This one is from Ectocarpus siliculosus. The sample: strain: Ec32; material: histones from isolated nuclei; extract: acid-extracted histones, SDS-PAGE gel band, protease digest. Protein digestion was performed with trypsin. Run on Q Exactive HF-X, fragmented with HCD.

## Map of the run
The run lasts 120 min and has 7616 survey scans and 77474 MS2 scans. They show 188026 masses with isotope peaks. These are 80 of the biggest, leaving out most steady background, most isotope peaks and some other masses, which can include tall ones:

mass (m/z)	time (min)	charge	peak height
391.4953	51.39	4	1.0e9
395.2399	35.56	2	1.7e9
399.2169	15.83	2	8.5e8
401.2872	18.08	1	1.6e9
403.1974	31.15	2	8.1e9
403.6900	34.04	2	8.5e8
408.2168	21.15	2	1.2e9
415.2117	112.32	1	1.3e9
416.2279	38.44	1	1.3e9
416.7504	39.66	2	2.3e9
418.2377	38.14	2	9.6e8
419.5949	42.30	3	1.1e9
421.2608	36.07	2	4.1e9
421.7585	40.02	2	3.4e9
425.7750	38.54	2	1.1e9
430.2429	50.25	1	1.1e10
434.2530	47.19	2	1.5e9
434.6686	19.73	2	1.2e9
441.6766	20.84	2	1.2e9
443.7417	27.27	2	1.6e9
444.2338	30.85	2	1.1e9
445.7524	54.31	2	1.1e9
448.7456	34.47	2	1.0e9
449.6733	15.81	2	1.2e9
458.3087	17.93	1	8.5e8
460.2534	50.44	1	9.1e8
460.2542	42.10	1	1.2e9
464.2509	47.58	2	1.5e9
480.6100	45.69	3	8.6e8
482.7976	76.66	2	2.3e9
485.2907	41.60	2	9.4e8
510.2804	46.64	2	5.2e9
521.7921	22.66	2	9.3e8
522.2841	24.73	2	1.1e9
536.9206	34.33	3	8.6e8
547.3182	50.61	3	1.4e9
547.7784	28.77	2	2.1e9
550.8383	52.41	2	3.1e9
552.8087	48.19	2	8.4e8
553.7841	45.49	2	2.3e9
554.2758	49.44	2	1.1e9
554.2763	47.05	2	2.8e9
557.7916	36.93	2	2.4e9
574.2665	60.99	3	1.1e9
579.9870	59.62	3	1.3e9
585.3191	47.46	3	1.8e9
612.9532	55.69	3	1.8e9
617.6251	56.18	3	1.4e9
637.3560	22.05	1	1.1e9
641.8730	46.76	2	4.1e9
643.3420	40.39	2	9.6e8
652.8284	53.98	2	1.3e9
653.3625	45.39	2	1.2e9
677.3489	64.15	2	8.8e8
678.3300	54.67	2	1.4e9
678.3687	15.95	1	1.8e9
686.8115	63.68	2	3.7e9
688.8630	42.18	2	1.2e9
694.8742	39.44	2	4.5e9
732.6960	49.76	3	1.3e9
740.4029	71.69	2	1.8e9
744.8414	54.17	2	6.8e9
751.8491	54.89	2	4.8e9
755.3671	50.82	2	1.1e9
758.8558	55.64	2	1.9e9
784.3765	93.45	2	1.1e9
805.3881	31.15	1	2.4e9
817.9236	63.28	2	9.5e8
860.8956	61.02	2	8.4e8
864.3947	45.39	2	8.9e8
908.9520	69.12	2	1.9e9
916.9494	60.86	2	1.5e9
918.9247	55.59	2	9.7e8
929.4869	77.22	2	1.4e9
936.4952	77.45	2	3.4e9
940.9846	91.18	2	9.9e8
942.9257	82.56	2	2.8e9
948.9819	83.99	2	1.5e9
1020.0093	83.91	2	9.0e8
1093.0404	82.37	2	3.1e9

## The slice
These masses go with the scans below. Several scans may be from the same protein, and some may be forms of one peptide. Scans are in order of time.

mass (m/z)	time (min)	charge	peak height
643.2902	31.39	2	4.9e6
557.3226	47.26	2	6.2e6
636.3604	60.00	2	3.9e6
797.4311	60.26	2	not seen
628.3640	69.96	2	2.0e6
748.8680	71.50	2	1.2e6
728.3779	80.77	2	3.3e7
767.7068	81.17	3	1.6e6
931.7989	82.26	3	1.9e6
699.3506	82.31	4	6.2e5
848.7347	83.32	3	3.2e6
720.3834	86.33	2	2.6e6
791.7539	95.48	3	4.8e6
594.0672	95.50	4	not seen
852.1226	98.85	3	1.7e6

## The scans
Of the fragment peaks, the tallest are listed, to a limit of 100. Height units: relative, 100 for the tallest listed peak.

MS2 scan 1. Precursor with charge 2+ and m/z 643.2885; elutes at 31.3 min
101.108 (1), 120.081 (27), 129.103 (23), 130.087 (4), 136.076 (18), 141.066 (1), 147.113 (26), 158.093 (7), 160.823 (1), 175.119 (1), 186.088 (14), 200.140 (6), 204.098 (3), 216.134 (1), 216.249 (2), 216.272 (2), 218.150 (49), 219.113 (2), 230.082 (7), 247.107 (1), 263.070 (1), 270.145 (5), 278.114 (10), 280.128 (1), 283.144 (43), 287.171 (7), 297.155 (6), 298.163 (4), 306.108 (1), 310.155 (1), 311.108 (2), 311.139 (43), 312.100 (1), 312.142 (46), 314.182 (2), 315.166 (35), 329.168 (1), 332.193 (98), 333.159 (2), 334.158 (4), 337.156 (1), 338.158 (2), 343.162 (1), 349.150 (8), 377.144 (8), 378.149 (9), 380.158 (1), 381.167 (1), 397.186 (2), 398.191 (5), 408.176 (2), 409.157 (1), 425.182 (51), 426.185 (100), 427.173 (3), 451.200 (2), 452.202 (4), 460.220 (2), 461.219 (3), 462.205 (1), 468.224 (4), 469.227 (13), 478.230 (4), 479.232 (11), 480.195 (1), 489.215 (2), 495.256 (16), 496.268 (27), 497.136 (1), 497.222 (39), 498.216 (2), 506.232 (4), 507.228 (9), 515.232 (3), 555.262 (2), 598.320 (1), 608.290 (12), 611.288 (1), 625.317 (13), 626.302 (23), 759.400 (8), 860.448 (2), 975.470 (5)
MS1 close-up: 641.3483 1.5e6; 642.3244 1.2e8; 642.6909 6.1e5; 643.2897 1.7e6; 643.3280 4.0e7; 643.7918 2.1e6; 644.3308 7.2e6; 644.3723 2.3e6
Fragment matches: no ion series assigned
Likeliest peptide: no reliable match

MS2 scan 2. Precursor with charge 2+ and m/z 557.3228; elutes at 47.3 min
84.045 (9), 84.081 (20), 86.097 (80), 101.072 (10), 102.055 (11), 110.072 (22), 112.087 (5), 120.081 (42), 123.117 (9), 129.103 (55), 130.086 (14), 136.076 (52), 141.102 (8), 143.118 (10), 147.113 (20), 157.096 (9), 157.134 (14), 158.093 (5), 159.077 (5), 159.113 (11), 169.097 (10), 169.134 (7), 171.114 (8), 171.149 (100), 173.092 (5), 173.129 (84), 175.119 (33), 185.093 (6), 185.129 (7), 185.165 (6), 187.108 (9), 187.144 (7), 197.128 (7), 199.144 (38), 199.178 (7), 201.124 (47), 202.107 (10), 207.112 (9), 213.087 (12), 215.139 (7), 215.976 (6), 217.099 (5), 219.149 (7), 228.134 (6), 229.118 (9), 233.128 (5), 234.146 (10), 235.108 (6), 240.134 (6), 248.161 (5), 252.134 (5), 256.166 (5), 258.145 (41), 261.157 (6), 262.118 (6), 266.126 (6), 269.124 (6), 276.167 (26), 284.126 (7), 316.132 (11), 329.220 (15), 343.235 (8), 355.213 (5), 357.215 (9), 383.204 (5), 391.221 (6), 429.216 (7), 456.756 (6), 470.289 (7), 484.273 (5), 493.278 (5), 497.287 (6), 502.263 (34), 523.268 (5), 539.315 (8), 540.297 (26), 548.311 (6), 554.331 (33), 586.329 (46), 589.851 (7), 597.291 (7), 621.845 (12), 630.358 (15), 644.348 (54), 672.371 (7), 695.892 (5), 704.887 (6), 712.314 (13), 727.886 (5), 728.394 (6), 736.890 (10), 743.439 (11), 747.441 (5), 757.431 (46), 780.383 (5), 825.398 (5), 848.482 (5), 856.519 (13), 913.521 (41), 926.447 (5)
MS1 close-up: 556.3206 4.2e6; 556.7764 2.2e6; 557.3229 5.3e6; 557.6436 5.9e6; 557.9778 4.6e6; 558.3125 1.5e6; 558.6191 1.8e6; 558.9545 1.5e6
Fragment matches:
175.119: y1 +R
644.348: y7
757.431: y8 +L
913.521: y10 +GV
201.124: b2 +TV
258.145: b3 +G
357.215: b4 +V
158.093: y1-NH3
240.134: b3-H2O
173.129: a2
329.220: a4
228.134: internal-LGG
256.166: internal-VGV
84.045: imm. Q-NH3
86.097: imm. L/I
101.072: imm. Q
112.087: imm. R-NH3
Likeliest peptide: TVGVLGGGQLGR - high

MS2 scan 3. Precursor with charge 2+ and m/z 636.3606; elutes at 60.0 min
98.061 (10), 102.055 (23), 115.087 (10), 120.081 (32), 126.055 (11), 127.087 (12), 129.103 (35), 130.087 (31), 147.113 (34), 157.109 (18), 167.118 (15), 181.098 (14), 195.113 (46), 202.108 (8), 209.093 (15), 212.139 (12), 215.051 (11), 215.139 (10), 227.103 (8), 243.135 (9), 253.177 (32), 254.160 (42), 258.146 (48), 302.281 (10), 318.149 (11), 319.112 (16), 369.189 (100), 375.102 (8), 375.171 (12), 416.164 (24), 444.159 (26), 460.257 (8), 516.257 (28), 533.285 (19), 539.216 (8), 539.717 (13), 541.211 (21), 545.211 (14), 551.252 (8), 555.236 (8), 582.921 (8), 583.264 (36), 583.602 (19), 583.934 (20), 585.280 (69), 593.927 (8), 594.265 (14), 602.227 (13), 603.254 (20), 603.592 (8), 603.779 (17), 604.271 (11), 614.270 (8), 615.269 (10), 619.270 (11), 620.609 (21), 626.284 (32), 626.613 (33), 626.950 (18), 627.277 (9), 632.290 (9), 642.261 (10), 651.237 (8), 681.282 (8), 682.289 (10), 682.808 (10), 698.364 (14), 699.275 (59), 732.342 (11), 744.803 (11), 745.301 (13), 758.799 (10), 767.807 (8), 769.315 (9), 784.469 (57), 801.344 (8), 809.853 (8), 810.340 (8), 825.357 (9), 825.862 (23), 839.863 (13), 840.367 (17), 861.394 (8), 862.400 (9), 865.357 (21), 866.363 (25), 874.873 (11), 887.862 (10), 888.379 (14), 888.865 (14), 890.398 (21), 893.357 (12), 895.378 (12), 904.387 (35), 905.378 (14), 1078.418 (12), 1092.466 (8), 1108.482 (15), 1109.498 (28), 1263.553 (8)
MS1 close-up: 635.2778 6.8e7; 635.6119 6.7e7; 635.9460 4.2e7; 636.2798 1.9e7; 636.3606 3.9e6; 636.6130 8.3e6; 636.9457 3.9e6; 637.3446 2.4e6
Fragment matches:
784.469: y8
318.149: b3 +AVM(ox)
375.171: b4 +G
157.109: y1-H2O
Likeliest peptide: AVM(ox)GLPLGGTALR - high

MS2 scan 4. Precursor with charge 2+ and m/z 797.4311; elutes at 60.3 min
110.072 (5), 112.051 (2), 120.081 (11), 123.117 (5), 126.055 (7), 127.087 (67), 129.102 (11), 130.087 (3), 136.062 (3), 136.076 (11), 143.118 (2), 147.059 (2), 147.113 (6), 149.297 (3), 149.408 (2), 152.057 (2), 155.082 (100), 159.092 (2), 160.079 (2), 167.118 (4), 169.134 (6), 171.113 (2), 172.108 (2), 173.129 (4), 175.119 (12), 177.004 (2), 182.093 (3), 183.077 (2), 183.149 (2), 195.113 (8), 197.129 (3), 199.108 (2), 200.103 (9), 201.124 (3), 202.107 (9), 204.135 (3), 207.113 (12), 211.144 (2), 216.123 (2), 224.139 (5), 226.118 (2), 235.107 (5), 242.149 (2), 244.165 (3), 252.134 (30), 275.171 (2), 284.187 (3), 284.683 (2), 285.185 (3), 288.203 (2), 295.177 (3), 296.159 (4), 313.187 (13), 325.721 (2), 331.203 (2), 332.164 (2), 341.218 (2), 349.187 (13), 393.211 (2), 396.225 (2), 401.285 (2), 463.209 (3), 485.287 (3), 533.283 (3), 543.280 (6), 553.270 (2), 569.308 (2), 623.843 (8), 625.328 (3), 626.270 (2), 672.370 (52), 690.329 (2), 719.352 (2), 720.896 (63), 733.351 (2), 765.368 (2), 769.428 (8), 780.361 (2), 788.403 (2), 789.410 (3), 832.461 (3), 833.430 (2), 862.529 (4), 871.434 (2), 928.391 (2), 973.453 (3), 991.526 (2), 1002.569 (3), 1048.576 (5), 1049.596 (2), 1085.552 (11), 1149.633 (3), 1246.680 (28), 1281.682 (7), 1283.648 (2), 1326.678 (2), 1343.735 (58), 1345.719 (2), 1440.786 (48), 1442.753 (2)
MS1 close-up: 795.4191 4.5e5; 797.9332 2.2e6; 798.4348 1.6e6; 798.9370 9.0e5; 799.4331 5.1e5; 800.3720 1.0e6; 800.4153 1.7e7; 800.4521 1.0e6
Fragment matches:
147.113: y1 +K
204.135: y2 +G
553.270: y4 +WY
690.329: y5 +H
789.410: y6 +V
1085.552: y10
543.280: y10++
1281.682: y12 +PV
200.103: b2 +QA
313.187: b3 +L
129.102: y1-H2O
130.087: y1-NH3
182.093: b2-H2O
183.077: b2-NH3
295.177: b3-H2O
296.159: b3-NH3
393.211: b4-NH3
172.108: a2
110.072: imm. H
136.076: imm. Y
159.092: imm. W
Likeliest peptide: QALPVPGAAVHWYGK - high
Probable second peptide in the scan: GPPPPTGEAQYVILR, charge 2, m/z 797.93; its peaks: b2 155.082, y1 175.119, b3 252.134, y2 288.203, b4 349.187, y3 401.285, b8 733.351, y9 1048.576, y10 1149.633, y11 1246.680, y12 1343.735, y13 1440.786

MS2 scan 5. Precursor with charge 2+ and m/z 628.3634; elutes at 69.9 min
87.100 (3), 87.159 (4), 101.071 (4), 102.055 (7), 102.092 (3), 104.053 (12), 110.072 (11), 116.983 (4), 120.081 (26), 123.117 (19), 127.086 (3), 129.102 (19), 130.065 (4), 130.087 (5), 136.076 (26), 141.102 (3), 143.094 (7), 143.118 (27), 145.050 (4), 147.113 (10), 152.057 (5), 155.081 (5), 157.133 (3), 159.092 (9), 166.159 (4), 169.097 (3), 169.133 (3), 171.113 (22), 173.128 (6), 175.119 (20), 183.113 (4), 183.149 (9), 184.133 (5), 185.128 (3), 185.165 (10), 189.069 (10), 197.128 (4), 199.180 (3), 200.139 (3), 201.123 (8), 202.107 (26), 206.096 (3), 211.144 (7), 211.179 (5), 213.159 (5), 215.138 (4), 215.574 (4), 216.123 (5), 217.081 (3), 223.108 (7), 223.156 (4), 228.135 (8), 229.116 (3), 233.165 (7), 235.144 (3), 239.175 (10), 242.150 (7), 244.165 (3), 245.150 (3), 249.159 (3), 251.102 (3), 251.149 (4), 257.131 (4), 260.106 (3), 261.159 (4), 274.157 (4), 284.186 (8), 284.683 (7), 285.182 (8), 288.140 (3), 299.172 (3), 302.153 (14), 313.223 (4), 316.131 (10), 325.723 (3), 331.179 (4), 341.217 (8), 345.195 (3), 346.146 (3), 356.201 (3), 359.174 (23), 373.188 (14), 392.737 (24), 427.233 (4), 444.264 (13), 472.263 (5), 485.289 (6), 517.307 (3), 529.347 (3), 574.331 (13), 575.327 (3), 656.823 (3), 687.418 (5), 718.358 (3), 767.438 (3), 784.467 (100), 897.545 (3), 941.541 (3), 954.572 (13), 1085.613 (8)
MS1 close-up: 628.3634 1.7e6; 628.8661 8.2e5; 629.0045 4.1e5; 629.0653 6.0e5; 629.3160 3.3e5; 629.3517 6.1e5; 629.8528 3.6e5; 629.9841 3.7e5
Relative to scan 3, this peptide measures about 15.99 Da lighter. Recurring here: that scan's y8. Moved by the same mass: that scan's b3 to 302.153, b4 to 359.174.
Fragment matches:
175.119: y1 +R
517.307: y5
574.331: y6 +G
687.418: y7 +L
784.467: y8 +P
392.737: y8++
897.545: y9 +L
954.572: y10 +G
1085.613: y11 +M
171.113: b2 +AV
302.153: b3 +M
359.174: b4 +G
472.263: b5 +L
767.438: y8-NH3
143.118: a2
274.157: a3
331.179: a4
444.264: a5
228.135: internal-LGG
288.140: internal-VMG
104.053: imm. M
Likeliest peptide: AVMGLPLGGTALR - very high

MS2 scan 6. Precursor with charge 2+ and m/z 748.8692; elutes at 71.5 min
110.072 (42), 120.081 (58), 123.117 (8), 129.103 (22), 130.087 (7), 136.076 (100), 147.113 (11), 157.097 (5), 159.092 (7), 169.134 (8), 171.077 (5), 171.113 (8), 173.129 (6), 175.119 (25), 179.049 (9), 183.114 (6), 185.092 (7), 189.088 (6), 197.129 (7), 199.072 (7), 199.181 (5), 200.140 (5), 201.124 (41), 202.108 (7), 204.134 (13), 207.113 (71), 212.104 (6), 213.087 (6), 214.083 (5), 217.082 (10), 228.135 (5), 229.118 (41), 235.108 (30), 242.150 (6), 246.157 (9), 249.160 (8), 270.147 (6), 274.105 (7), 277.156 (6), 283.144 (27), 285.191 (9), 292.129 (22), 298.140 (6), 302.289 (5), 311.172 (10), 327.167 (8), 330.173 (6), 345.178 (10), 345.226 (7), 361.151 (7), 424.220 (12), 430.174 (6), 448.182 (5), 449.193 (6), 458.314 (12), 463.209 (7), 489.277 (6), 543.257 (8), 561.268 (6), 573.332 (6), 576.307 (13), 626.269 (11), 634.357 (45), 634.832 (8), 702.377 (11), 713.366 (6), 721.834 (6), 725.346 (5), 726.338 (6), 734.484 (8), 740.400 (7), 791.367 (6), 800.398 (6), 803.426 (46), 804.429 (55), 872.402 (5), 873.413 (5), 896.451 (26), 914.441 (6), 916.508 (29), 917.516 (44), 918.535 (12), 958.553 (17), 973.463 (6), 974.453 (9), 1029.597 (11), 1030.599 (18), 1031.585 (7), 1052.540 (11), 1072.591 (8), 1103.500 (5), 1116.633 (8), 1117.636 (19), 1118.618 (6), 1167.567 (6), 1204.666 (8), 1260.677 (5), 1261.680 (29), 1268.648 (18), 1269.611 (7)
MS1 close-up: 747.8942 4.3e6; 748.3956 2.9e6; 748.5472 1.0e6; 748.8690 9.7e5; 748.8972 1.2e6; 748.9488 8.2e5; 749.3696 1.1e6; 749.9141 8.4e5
Fragment matches:
147.113: y1 +K
204.134: y2 +G
424.220: y4 +GY
634.357: y6 +PL
896.451: y8 +FD
1052.540: y10 +GV
1167.567: y11 +D
229.118: b2 +VE
129.103: y1-H2O
130.087: y1-NH3
201.124: a2
274.105: internal-TDG
120.081: imm. F
136.076: imm. Y
Likeliest peptide: VETDGVFDPLGYGK - very high

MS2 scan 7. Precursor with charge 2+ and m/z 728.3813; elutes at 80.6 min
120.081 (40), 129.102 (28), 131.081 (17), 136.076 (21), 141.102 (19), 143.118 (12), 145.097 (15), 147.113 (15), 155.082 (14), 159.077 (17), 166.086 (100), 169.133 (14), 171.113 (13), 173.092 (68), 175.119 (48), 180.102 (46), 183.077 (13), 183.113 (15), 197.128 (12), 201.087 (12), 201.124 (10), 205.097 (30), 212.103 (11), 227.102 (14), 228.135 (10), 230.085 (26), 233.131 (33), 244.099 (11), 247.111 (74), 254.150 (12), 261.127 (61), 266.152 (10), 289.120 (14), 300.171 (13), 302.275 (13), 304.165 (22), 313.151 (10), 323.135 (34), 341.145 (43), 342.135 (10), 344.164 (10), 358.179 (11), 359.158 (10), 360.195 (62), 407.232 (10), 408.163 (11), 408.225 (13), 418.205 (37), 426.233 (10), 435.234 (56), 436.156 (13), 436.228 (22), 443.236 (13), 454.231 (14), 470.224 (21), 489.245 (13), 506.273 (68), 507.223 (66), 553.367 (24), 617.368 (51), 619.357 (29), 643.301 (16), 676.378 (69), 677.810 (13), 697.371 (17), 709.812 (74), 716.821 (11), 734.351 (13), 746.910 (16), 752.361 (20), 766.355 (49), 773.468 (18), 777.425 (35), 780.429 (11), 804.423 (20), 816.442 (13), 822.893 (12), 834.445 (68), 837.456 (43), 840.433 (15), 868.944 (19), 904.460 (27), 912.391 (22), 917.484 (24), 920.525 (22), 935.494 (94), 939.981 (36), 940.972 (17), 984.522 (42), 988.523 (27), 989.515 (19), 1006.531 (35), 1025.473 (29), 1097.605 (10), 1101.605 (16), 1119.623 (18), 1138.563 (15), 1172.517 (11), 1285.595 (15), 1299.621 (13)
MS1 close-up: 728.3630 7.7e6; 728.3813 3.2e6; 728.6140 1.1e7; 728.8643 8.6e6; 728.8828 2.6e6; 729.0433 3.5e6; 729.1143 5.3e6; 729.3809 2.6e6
Fragment matches:
147.113: y1 +K
407.232: y3 +M(ox)L
617.368: y5 +PL
780.429: y6 +Y
837.456: y7 +G
984.522: y8 +F
1097.605: y9 +L
201.087: b2 +EA
359.158: b4 +GT
129.102: y1-H2O
553.367: y5-CH4SO
920.525: y8-CH4SO
183.077: b2-H2O
341.145: b4-H2O
454.231: b5-H2O
173.092: a2
120.081: imm. F
136.076: imm. Y
Likeliest peptide: EAGTLFGYPLM(ox)LK - very high

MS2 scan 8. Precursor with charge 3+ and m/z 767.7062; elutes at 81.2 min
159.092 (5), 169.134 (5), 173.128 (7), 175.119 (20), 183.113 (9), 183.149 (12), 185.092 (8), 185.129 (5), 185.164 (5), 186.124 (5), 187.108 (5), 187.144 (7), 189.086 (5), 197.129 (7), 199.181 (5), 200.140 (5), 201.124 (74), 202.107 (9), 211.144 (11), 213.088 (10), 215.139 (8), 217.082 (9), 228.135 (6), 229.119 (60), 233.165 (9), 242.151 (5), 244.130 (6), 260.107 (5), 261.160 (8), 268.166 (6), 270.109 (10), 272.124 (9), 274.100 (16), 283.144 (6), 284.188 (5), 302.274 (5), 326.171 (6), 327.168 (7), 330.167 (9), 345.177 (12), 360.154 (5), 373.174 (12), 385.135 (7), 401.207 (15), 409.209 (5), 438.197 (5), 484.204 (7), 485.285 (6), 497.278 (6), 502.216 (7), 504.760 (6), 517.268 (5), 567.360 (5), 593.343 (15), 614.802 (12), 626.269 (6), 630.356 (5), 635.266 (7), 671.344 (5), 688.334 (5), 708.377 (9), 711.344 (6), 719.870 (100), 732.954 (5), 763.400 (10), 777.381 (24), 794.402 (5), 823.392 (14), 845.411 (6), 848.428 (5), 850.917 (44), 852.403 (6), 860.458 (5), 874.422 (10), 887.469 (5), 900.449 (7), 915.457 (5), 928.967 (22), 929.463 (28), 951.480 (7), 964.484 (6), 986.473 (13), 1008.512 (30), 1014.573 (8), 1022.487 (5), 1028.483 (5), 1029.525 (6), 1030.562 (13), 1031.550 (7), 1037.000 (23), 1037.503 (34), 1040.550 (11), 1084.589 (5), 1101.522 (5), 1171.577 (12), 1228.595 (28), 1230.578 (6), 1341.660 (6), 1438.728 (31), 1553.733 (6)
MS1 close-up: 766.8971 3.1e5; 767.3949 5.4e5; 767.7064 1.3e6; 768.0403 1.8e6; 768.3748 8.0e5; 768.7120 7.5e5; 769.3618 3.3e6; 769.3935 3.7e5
Relative to scan 6, the neutral mass is about 804.37 Da heavier. Recurring here: scan 6's b2. Shifted by that mass: scan 6's y1 to 951.480 (y8 here), y2 to 1008.512 (y9 here), y4 to 1228.595 (y11 here), y6 to 1438.728 (y13 here).
Fragment matches:
175.119: y1 +R
593.343: y5
708.377: y6 +D
823.392: y7 +D
951.480: y8 +K
1008.512: y9 +G
504.760: y9++
1171.577: y10 +Y
1228.595: y11 +G
614.802: y11++
1341.660: y12 +L
671.344: y12++
1438.728: y13 +P
719.870: y13++
777.381: y14++ +D
850.917: y15++ +F
900.449: y16++ +V
928.967: y17++ +G
986.473: y18++ +D
1037.000: y19++ +T
1101.522: y20++ +E
229.119: b2 +VE
330.167: b3 +T
502.216: b5 +DG
1028.483: y19-NH3++
484.204: b5-H2O
201.124: a2
183.149: internal-PL-CO
185.092: internal-DP-CO
186.124: internal-GK
189.086: internal-TD-CO
211.144: internal-PL
213.088: internal-DP
217.082: internal-TD
233.165: internal-LF-CO
244.130: internal-KD
261.160: internal-LF
268.166: internal-PLG
272.124: internal-DGV
326.171: internal-DPL
360.154: internal-FDP
373.174: internal-TDGV
929.463: y17++ 13C
1037.503: y19++ 13C
Likeliest peptide: VETDGVFDPLGYGKDDASLFR - very high

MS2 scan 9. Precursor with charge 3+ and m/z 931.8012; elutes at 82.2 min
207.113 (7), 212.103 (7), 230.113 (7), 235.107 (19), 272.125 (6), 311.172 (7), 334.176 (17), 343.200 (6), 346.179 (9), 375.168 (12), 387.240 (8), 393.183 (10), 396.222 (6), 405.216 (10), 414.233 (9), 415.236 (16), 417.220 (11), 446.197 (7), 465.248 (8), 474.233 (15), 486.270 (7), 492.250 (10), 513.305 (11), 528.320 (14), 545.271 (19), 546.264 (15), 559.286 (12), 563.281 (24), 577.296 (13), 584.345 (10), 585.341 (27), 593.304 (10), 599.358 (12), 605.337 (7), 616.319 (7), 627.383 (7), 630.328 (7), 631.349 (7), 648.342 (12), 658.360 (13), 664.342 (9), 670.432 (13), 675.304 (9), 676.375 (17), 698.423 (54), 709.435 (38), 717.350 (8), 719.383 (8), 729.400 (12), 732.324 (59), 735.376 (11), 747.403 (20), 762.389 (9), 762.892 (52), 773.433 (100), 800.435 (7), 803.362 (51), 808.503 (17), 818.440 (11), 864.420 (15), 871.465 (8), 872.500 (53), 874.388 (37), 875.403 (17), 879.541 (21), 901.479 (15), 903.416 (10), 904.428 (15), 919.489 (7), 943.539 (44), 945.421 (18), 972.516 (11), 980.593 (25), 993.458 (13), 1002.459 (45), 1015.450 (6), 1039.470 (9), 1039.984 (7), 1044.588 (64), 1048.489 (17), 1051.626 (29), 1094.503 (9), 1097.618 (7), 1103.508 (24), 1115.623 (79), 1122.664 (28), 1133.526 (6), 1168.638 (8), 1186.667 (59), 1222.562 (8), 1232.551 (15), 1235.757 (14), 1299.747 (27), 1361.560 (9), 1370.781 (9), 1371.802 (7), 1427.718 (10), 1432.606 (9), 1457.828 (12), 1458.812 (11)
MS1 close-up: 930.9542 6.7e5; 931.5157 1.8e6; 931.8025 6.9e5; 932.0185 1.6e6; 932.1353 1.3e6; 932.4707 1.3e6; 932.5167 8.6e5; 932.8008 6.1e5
Fragment matches:
346.179: y4
417.220: y5 +A
546.264: y6 +E
675.304: y7 +E
732.324: y8 +G
803.362: y9 +A
874.388: y10 +A
945.421: y11 +A
1002.459: y12 +G
1103.508: y13 +T
1232.551: y14 +E
1432.606: y16 +AE
1048.489: y25++
415.236: b4
585.341: b6 +GL
698.423: b7 +L
393.183: y9-H2O++
1039.470: y25-H2O++
1039.984: y25-NH3++
387.240: a4
670.432: a7
212.103: internal-TGA-H2O
230.113: internal-TGA
272.125: internal-AAE
311.172: internal-PAAA
465.248: internal-PGPAAA
528.320: internal-PFGLL
Likeliest peptide: VAPFGLLPGPAAAGAAAEETGAAAGEEAGGGR - high
Probable second peptide in the scan: YAVASALAATAVPALVM(ox)AR, charge 2, m/z 931.52; its peaks: b2 235.107, b3 334.176, b4 405.216, b6 563.281, y6 676.375, b8 747.403, y7 773.433, b9 818.440, y8 872.500, b10 919.489, y9 943.539, y10 1044.588, y11 1115.623, y12 1186.667, y13 1299.747, y14 1370.781

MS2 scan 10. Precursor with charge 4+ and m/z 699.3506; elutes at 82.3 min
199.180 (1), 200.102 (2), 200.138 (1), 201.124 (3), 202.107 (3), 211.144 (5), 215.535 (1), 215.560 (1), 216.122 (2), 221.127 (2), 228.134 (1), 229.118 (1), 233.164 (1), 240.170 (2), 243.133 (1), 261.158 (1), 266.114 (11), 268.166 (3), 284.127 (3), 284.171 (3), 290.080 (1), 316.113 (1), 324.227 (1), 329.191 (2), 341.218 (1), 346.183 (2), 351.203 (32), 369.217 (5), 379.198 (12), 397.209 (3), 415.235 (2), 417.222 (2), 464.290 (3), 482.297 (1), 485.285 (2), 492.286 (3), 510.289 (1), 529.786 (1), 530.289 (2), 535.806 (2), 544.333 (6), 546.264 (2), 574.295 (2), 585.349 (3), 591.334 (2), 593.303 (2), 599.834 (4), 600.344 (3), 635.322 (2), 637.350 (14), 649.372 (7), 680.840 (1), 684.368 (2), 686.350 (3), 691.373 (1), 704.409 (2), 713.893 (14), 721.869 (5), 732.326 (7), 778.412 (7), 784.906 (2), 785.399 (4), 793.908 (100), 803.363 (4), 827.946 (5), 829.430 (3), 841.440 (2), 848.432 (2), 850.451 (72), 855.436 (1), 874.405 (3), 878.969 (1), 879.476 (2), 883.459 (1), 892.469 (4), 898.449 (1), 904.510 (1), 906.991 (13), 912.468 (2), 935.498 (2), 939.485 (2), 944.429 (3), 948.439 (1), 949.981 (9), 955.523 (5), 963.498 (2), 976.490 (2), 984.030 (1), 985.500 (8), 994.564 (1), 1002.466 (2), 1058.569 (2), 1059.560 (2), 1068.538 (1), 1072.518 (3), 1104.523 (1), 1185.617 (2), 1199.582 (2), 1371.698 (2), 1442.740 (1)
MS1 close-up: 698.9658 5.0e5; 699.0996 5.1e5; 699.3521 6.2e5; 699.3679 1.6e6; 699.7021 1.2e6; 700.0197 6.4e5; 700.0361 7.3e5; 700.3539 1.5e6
Fragment matches:
346.183: y4
417.222: y5 +A
546.264: y6 +E
732.326: y8 +GE
803.363: y9 +A
874.405: y10 +A
1002.466: y12 +GA
268.166: b3 +VAP
415.235: b4 +F
585.349: b6 +GL
240.170: a3
Likeliest peptide: VAPFGLLPGPAAAGAAAEETGAAAGEEAGGGR as its M+1 isotope - high

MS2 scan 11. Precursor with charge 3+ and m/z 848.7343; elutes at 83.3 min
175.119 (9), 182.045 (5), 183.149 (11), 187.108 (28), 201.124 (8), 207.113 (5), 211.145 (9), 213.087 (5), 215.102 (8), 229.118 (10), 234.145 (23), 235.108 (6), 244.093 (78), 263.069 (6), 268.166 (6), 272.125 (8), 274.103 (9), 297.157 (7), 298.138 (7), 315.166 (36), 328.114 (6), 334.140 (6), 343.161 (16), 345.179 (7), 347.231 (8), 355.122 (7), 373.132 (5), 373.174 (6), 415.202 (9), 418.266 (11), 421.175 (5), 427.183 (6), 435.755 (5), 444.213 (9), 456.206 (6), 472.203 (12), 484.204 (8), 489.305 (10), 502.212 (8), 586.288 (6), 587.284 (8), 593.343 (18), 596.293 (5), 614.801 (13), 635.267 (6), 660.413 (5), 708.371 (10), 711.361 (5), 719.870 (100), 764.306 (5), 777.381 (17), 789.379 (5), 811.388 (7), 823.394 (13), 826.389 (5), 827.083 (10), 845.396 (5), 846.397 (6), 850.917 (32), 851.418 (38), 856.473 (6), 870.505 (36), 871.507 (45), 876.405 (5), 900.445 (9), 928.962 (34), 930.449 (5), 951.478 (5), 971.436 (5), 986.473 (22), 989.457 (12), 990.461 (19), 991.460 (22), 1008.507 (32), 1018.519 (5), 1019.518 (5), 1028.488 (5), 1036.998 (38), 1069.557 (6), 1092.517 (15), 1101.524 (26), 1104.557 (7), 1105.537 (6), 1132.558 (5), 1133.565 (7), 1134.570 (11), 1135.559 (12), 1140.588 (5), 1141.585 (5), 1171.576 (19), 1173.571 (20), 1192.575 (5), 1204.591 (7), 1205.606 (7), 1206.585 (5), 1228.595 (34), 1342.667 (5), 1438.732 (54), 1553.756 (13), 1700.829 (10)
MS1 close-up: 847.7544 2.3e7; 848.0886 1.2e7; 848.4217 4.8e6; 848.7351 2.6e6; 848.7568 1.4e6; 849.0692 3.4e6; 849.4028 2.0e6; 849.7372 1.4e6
Against scan 8, this peptide measures about 243.08 Da heavier. The peaks in common include scan 8's y13++, y14++, y15++, y16++, y17++, y18++, y19++ and y20++. Shifted by that mass: scan 8's b2 to 472.203 (b5 here).
Fragment matches:
175.119: y1 +R
593.343: y5
708.371: y6 +D
823.394: y7 +D
1008.507: y9 +GK
1171.576: y10 +Y
586.288: y10++
1228.595: y11 +G
614.801: y11++
1438.732: y13 +PL
719.870: y13++
1553.756: y14 +D
777.381: y14++
1700.829: y15 +F
850.917: y15++
900.445: y16++ +V
928.962: y17++ +G
986.473: y18++ +D
1036.998: y19++ +T
1101.524: y20++ +E
244.093: b3 +GAD
343.161: b4 +V
472.203: b5 +E
711.361: y13-NH3++
1028.488: y19-NH3++
1092.517: y20-H2O++
315.166: a4
183.149: internal-PL-CO
187.108: internal-DV-CO
201.124: internal-SL
211.145: internal-PL
213.087: internal-DP
215.102: internal-DV
229.118: internal-VE
268.166: internal-PLG
272.125: internal-DGV
274.103: internal-TDG
373.174: internal-TDGV
851.418: y15++ 13C
Likeliest peptide: GADVETDGVFDPLGYGKDDASLFR - very high

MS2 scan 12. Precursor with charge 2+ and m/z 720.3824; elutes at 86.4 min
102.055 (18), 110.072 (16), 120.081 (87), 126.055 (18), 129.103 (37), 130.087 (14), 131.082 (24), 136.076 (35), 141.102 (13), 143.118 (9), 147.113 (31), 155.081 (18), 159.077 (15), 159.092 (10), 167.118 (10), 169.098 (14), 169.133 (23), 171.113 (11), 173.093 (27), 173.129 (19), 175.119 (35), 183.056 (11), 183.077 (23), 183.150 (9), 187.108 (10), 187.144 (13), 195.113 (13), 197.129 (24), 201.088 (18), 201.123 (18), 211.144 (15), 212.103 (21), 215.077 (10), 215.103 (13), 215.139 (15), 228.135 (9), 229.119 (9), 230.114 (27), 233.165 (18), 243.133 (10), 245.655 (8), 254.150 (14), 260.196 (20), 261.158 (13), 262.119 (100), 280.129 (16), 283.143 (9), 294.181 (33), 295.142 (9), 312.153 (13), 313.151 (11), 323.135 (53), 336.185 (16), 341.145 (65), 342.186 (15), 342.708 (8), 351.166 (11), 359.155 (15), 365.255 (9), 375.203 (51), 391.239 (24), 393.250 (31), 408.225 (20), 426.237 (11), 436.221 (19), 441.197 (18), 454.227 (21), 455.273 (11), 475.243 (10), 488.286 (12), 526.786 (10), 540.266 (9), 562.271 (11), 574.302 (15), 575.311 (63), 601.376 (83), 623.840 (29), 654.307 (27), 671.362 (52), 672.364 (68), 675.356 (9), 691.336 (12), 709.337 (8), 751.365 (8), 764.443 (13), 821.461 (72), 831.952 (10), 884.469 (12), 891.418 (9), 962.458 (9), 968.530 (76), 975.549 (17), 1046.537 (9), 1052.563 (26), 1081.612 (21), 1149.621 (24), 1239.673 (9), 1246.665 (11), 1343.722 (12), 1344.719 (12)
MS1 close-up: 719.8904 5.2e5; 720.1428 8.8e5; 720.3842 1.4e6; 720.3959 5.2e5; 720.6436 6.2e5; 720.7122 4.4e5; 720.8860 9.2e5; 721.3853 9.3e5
Compared with scan 7, the neutral mass is about 16.00 Da lighter. The peaks in common include that scan's b2, b4 and y1. Shifted by that mass: that scan's y3 to 391.239, y5 to 601.376, y6 to 764.443, y7 to 821.461, y8 to 968.530.
Fragment matches:
147.113: y1 +K
260.196: y2 +L
391.239: y3 +M
601.376: y5 +PL
764.443: y6 +Y
821.461: y7 +G
968.530: y8 +F
1081.612: y9 +L
1239.673: y11 +GT
201.088: b2 +EA
359.155: b4 +GT
129.103: y1-H2O
130.087: y1-NH3
183.077: b2-H2O
341.145: b4-H2O
454.227: b5-H2O
102.055: a1
173.093: a2
230.114: a3
342.186: internal-PLM
455.273: internal-PLML
120.081: imm. F
136.076: imm. Y
Likeliest peptide: EAGTLFGYPLMLK - very high
Probable second peptide in the scan: FNLLPVDEVNPPVVPPPPAGGVPVYHR, charge 4, m/z 719.89; its peaks: y1 175.119, b2 262.119, b3 375.203, y3 475.243, b4 488.286, y5 671.362, y10 1052.563, y11 1149.621, y12 1246.665, y13 1343.722

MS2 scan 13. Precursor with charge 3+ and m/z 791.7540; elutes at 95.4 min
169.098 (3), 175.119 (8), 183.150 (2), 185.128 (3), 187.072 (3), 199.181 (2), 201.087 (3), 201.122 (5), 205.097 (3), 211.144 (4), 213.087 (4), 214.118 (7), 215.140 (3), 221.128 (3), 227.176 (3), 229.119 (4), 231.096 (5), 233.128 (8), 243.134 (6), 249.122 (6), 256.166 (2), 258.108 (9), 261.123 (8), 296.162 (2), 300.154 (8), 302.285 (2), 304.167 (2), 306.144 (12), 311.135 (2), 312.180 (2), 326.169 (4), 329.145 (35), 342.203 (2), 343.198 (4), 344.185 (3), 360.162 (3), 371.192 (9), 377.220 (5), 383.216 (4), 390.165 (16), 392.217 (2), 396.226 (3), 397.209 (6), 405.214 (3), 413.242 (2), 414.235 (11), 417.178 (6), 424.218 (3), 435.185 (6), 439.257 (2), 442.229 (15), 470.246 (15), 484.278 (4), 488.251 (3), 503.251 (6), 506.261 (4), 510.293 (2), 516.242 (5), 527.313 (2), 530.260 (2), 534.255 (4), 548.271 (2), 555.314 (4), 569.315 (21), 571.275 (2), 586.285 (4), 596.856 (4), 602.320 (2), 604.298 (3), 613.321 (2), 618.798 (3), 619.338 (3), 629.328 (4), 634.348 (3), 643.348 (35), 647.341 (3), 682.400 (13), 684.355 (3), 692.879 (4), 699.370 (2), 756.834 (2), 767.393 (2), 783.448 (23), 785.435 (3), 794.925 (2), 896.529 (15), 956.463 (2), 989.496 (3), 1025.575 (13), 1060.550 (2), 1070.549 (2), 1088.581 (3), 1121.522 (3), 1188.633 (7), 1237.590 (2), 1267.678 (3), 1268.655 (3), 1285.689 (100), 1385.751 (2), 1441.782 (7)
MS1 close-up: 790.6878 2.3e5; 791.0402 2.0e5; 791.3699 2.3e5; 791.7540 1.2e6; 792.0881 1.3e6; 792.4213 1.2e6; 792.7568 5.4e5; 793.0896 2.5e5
Fragment matches:
175.119: y1 +R
312.180: y2 +H
383.216: y3 +A
470.246: y4 +S
569.315: y5 +V
682.400: y6 +I
783.448: y7 +T
896.529: y8 +L
1025.575: y9 +E
1188.633: y10 +Y
1285.689: y11 +P
643.348: y11++
692.879: y12++ +V
1441.782: y13 +G
794.925: y14++ +F
214.118: b3 +AAA
329.145: b4 +D
442.229: b5 +I
555.314: b6 +L
684.355: b7 +E
989.496: b10 +TFG
1267.678: y11-H2O
1268.655: y11-NH3
634.348: y11-H2O++
311.135: b4-H2O
424.218: b5-H2O
767.393: b8-H2O
1070.549: b11-H2O
414.235: a5
187.072: internal-AD
199.181: internal-IL-CO
201.122: internal-DI-CO
205.097: internal-FG
213.087: internal-ET-H2O
215.140: internal-LT
221.128: internal-TF-CO
227.176: internal-IL
229.119: internal-DI
231.096: internal-ET
233.128: internal-PY-CO
243.134: internal-LE
249.122: internal-TF
258.108: internal-AAD
261.123: internal-PY
300.154: internal-ADI
304.167: internal-FGV
306.144: internal-TFG
342.203: internal-DIL
371.192: internal-AADI
390.165: internal-PYE
405.214: internal-TFGV
413.242: internal-ADIL
435.185: internal-ETFG
503.251: internal-PYEL
604.298: internal-PYELT
Likeliest peptide: AAADILETFGVPYELTIVSAHR - very high

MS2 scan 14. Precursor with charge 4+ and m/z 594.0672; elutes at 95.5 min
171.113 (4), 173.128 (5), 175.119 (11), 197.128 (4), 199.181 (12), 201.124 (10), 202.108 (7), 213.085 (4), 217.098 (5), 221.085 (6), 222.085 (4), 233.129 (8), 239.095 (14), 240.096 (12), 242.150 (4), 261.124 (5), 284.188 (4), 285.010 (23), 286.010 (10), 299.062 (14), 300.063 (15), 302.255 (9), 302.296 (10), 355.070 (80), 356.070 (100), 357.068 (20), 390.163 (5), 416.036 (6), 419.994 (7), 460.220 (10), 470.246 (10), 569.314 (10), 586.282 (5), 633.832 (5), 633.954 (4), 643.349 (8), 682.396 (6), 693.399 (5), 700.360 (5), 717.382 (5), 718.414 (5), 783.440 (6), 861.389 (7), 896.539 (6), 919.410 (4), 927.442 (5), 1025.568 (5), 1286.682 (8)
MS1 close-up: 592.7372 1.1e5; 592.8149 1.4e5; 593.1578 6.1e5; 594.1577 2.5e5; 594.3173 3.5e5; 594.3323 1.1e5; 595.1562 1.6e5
Same neutral mass as scan 13, at another charge and at about the same time. Shared peaks include that scan's y1, y4, y5, y6, y7, y8, y9 and y11++.
Fragment matches:
175.119: y1 +R
470.246: y4 +SAH
569.314: y5 +V
682.396: y6 +I
783.440: y7 +T
896.539: y8 +L
1025.568: y9 +E
643.349: y11++ +PY
Likeliest peptide: AAADILETFGVPYELTIVSAHR - high

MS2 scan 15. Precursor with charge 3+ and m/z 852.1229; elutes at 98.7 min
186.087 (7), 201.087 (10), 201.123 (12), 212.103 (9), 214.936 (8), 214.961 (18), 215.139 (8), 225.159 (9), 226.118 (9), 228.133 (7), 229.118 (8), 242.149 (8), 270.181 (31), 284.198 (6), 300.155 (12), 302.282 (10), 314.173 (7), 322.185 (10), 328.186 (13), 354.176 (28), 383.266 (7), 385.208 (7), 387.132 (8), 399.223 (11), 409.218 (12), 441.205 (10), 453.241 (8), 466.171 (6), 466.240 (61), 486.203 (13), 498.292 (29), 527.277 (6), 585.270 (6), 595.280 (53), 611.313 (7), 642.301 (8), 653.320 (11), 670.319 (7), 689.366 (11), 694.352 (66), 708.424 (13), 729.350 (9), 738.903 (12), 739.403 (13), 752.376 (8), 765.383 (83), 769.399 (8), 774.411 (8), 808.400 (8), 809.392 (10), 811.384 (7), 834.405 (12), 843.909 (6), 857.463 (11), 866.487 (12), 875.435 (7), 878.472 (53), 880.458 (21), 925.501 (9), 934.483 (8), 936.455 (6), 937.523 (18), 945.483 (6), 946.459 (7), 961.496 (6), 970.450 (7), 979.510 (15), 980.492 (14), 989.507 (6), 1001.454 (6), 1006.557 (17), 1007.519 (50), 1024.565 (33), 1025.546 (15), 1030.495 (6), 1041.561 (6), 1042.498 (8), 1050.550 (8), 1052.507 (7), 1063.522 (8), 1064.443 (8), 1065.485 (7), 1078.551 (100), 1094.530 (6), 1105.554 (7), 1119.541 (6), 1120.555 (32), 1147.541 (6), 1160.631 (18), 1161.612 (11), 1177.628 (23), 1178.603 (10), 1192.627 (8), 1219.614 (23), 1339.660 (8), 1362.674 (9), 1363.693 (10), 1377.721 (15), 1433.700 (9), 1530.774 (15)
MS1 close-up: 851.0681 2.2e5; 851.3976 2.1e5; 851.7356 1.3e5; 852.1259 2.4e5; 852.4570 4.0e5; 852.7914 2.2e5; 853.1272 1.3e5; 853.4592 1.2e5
Fragment matches:
322.185: y2 +FR
409.218: y3 +S
466.240: y4 +G
595.280: y5 +E
694.352: y6 +V
765.383: y7 +A
878.472: y8 +L
1007.519: y9 +E
1078.551: y10 +A
1177.628: y11 +V
1362.674: y13 +GQ
1530.774: y15 +PA
980.492: y20++
1192.627: y24++
270.181: b3 +VAV
383.266: b4 +L
498.292: b5 +D
708.424: b7 +PL
866.487: b9 +GT
937.523: b10 +A
1024.565: b11 +S
1377.721: b15
989.507: y9-H2O
1219.614: y25-NH3++
1006.557: b11-H2O
186.087: internal-GQ
201.087: internal-AE
201.123: internal-LD-CO
226.118: internal-PAG
228.133: internal-QV
229.118: internal-LD
284.198: internal-AVL
300.155: internal-VAE
328.186: internal-VLD
354.176: internal-PAGQ
385.208: internal-AELA
399.223: internal-AVLD
453.241: internal-PAGQV
527.277: internal-PLGTAS
Likeliest peptide: VAVLDPLGTASPAGQVAELAVEGSFR - very high

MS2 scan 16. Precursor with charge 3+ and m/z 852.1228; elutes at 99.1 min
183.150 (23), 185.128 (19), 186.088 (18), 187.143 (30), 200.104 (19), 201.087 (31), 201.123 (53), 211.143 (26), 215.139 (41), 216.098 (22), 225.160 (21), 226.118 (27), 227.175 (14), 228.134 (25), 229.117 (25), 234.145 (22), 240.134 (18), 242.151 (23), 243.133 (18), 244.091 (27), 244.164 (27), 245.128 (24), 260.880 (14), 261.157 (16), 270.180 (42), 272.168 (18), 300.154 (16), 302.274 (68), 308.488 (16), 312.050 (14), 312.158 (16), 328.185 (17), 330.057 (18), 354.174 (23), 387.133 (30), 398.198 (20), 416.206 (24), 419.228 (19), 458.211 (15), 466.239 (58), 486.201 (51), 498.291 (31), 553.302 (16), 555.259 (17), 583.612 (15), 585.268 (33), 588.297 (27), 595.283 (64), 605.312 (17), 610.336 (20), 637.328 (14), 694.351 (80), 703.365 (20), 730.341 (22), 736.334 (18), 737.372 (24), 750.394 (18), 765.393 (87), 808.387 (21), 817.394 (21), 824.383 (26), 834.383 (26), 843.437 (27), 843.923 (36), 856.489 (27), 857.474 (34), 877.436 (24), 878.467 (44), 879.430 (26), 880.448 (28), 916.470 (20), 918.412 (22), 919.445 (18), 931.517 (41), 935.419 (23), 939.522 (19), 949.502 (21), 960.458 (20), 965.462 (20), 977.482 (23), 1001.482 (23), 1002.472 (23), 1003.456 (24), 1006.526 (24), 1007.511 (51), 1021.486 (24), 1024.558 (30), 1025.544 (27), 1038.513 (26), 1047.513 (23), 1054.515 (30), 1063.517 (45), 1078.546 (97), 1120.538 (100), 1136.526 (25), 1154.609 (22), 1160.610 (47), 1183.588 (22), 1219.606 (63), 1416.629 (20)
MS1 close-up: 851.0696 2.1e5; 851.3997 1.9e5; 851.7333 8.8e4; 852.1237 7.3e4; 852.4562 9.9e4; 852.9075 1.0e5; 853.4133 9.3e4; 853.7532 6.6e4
Same precursor as scan 15 and at about the same time. The peaks in common include scan 15's b11, y4, y5, y6, y7, y8, y9 and y10.
Fragment matches:
466.239: y4
595.283: y5 +E
694.351: y6 +V
765.393: y7 +A
878.467: y8 +L
1007.511: y9 +E
1078.546: y10 +A
270.180: b3 +VAV
498.291: b5 +LD
1024.558: b11
226.118: internal-PAG
300.154: internal-VAE
328.185: internal-VLD
354.174: internal-PAGQ
Likeliest peptide: VAVLDPLGTASPAGQVAELAVEGSFR - high

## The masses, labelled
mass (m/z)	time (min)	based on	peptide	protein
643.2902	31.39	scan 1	unknown	-
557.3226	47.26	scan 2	TVGVLGGGQLGR	phosphoribosylaminoimidazole carboxylase (D7FI27)
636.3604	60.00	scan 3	AVM(ox)GLPLGGTALR	phosphoribosylaminoimidazole carboxylase (D7FI27)
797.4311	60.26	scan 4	QALPVPGAAVHWYGK	phosphoribosylaminoimidazole carboxylase (D7FI27)
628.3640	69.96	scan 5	AVMGLPLGGTALR	phosphoribosylaminoimidazole carboxylase (D7FI27)
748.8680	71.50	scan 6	VETDGVFDPLGYGK	LHCP29
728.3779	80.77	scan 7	EAGTLFGYPLM(ox)LK	phosphoribosylaminoimidazole carboxylase (D7FI27)
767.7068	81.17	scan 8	VETDGVFDPLGYGKDDASLFR	LHCP29
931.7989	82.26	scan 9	VAPFGLLPGPAAAGAAAEETGAAAGEEAGGGR	phosphoribosylaminoimidazole carboxylase (D7FI27)
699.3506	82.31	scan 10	VAPFGLLPGPAAAGAAAEETGAAAGEEAGGGR as its M+1 isotope	phosphoribosylaminoimidazole carboxylase (D7FI27)
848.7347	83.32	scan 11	GADVETDGVFDPLGYGKDDASLFR	LHCP29
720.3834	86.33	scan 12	EAGTLFGYPLMLK	phosphoribosylaminoimidazole carboxylase (D7FI27)
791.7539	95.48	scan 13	AAADILETFGVPYELTIVSAHR	phosphoribosylaminoimidazole carboxylase (D7FI27)
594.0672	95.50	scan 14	AAADILETFGVPYELTIVSAHR	phosphoribosylaminoimidazole carboxylase (D7FI27)
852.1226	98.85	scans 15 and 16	VAVLDPLGTASPAGQVAELAVEGSFR	phosphoribosylaminoimidazole carboxylase (D7FI27)

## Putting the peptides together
- Scans 2, 3, 4, 5, 7, 9, 10, 12, 13, 14, 15 and 16: 7 peptides of phosphoribosylaminoimidazole carboxylase (Esi_0117_0013, D7FI27). These scans cover residues 5-16, 29-54, 119-131, 279-291, 317-331, 357-388 and 407-428 of its 442 residues.
- Scans 6, 8 and 11: 3 peptides of Light harvesting complex protein (LHCP29, D7FPU8). These scans cover residues 50-73 of its 216 residues.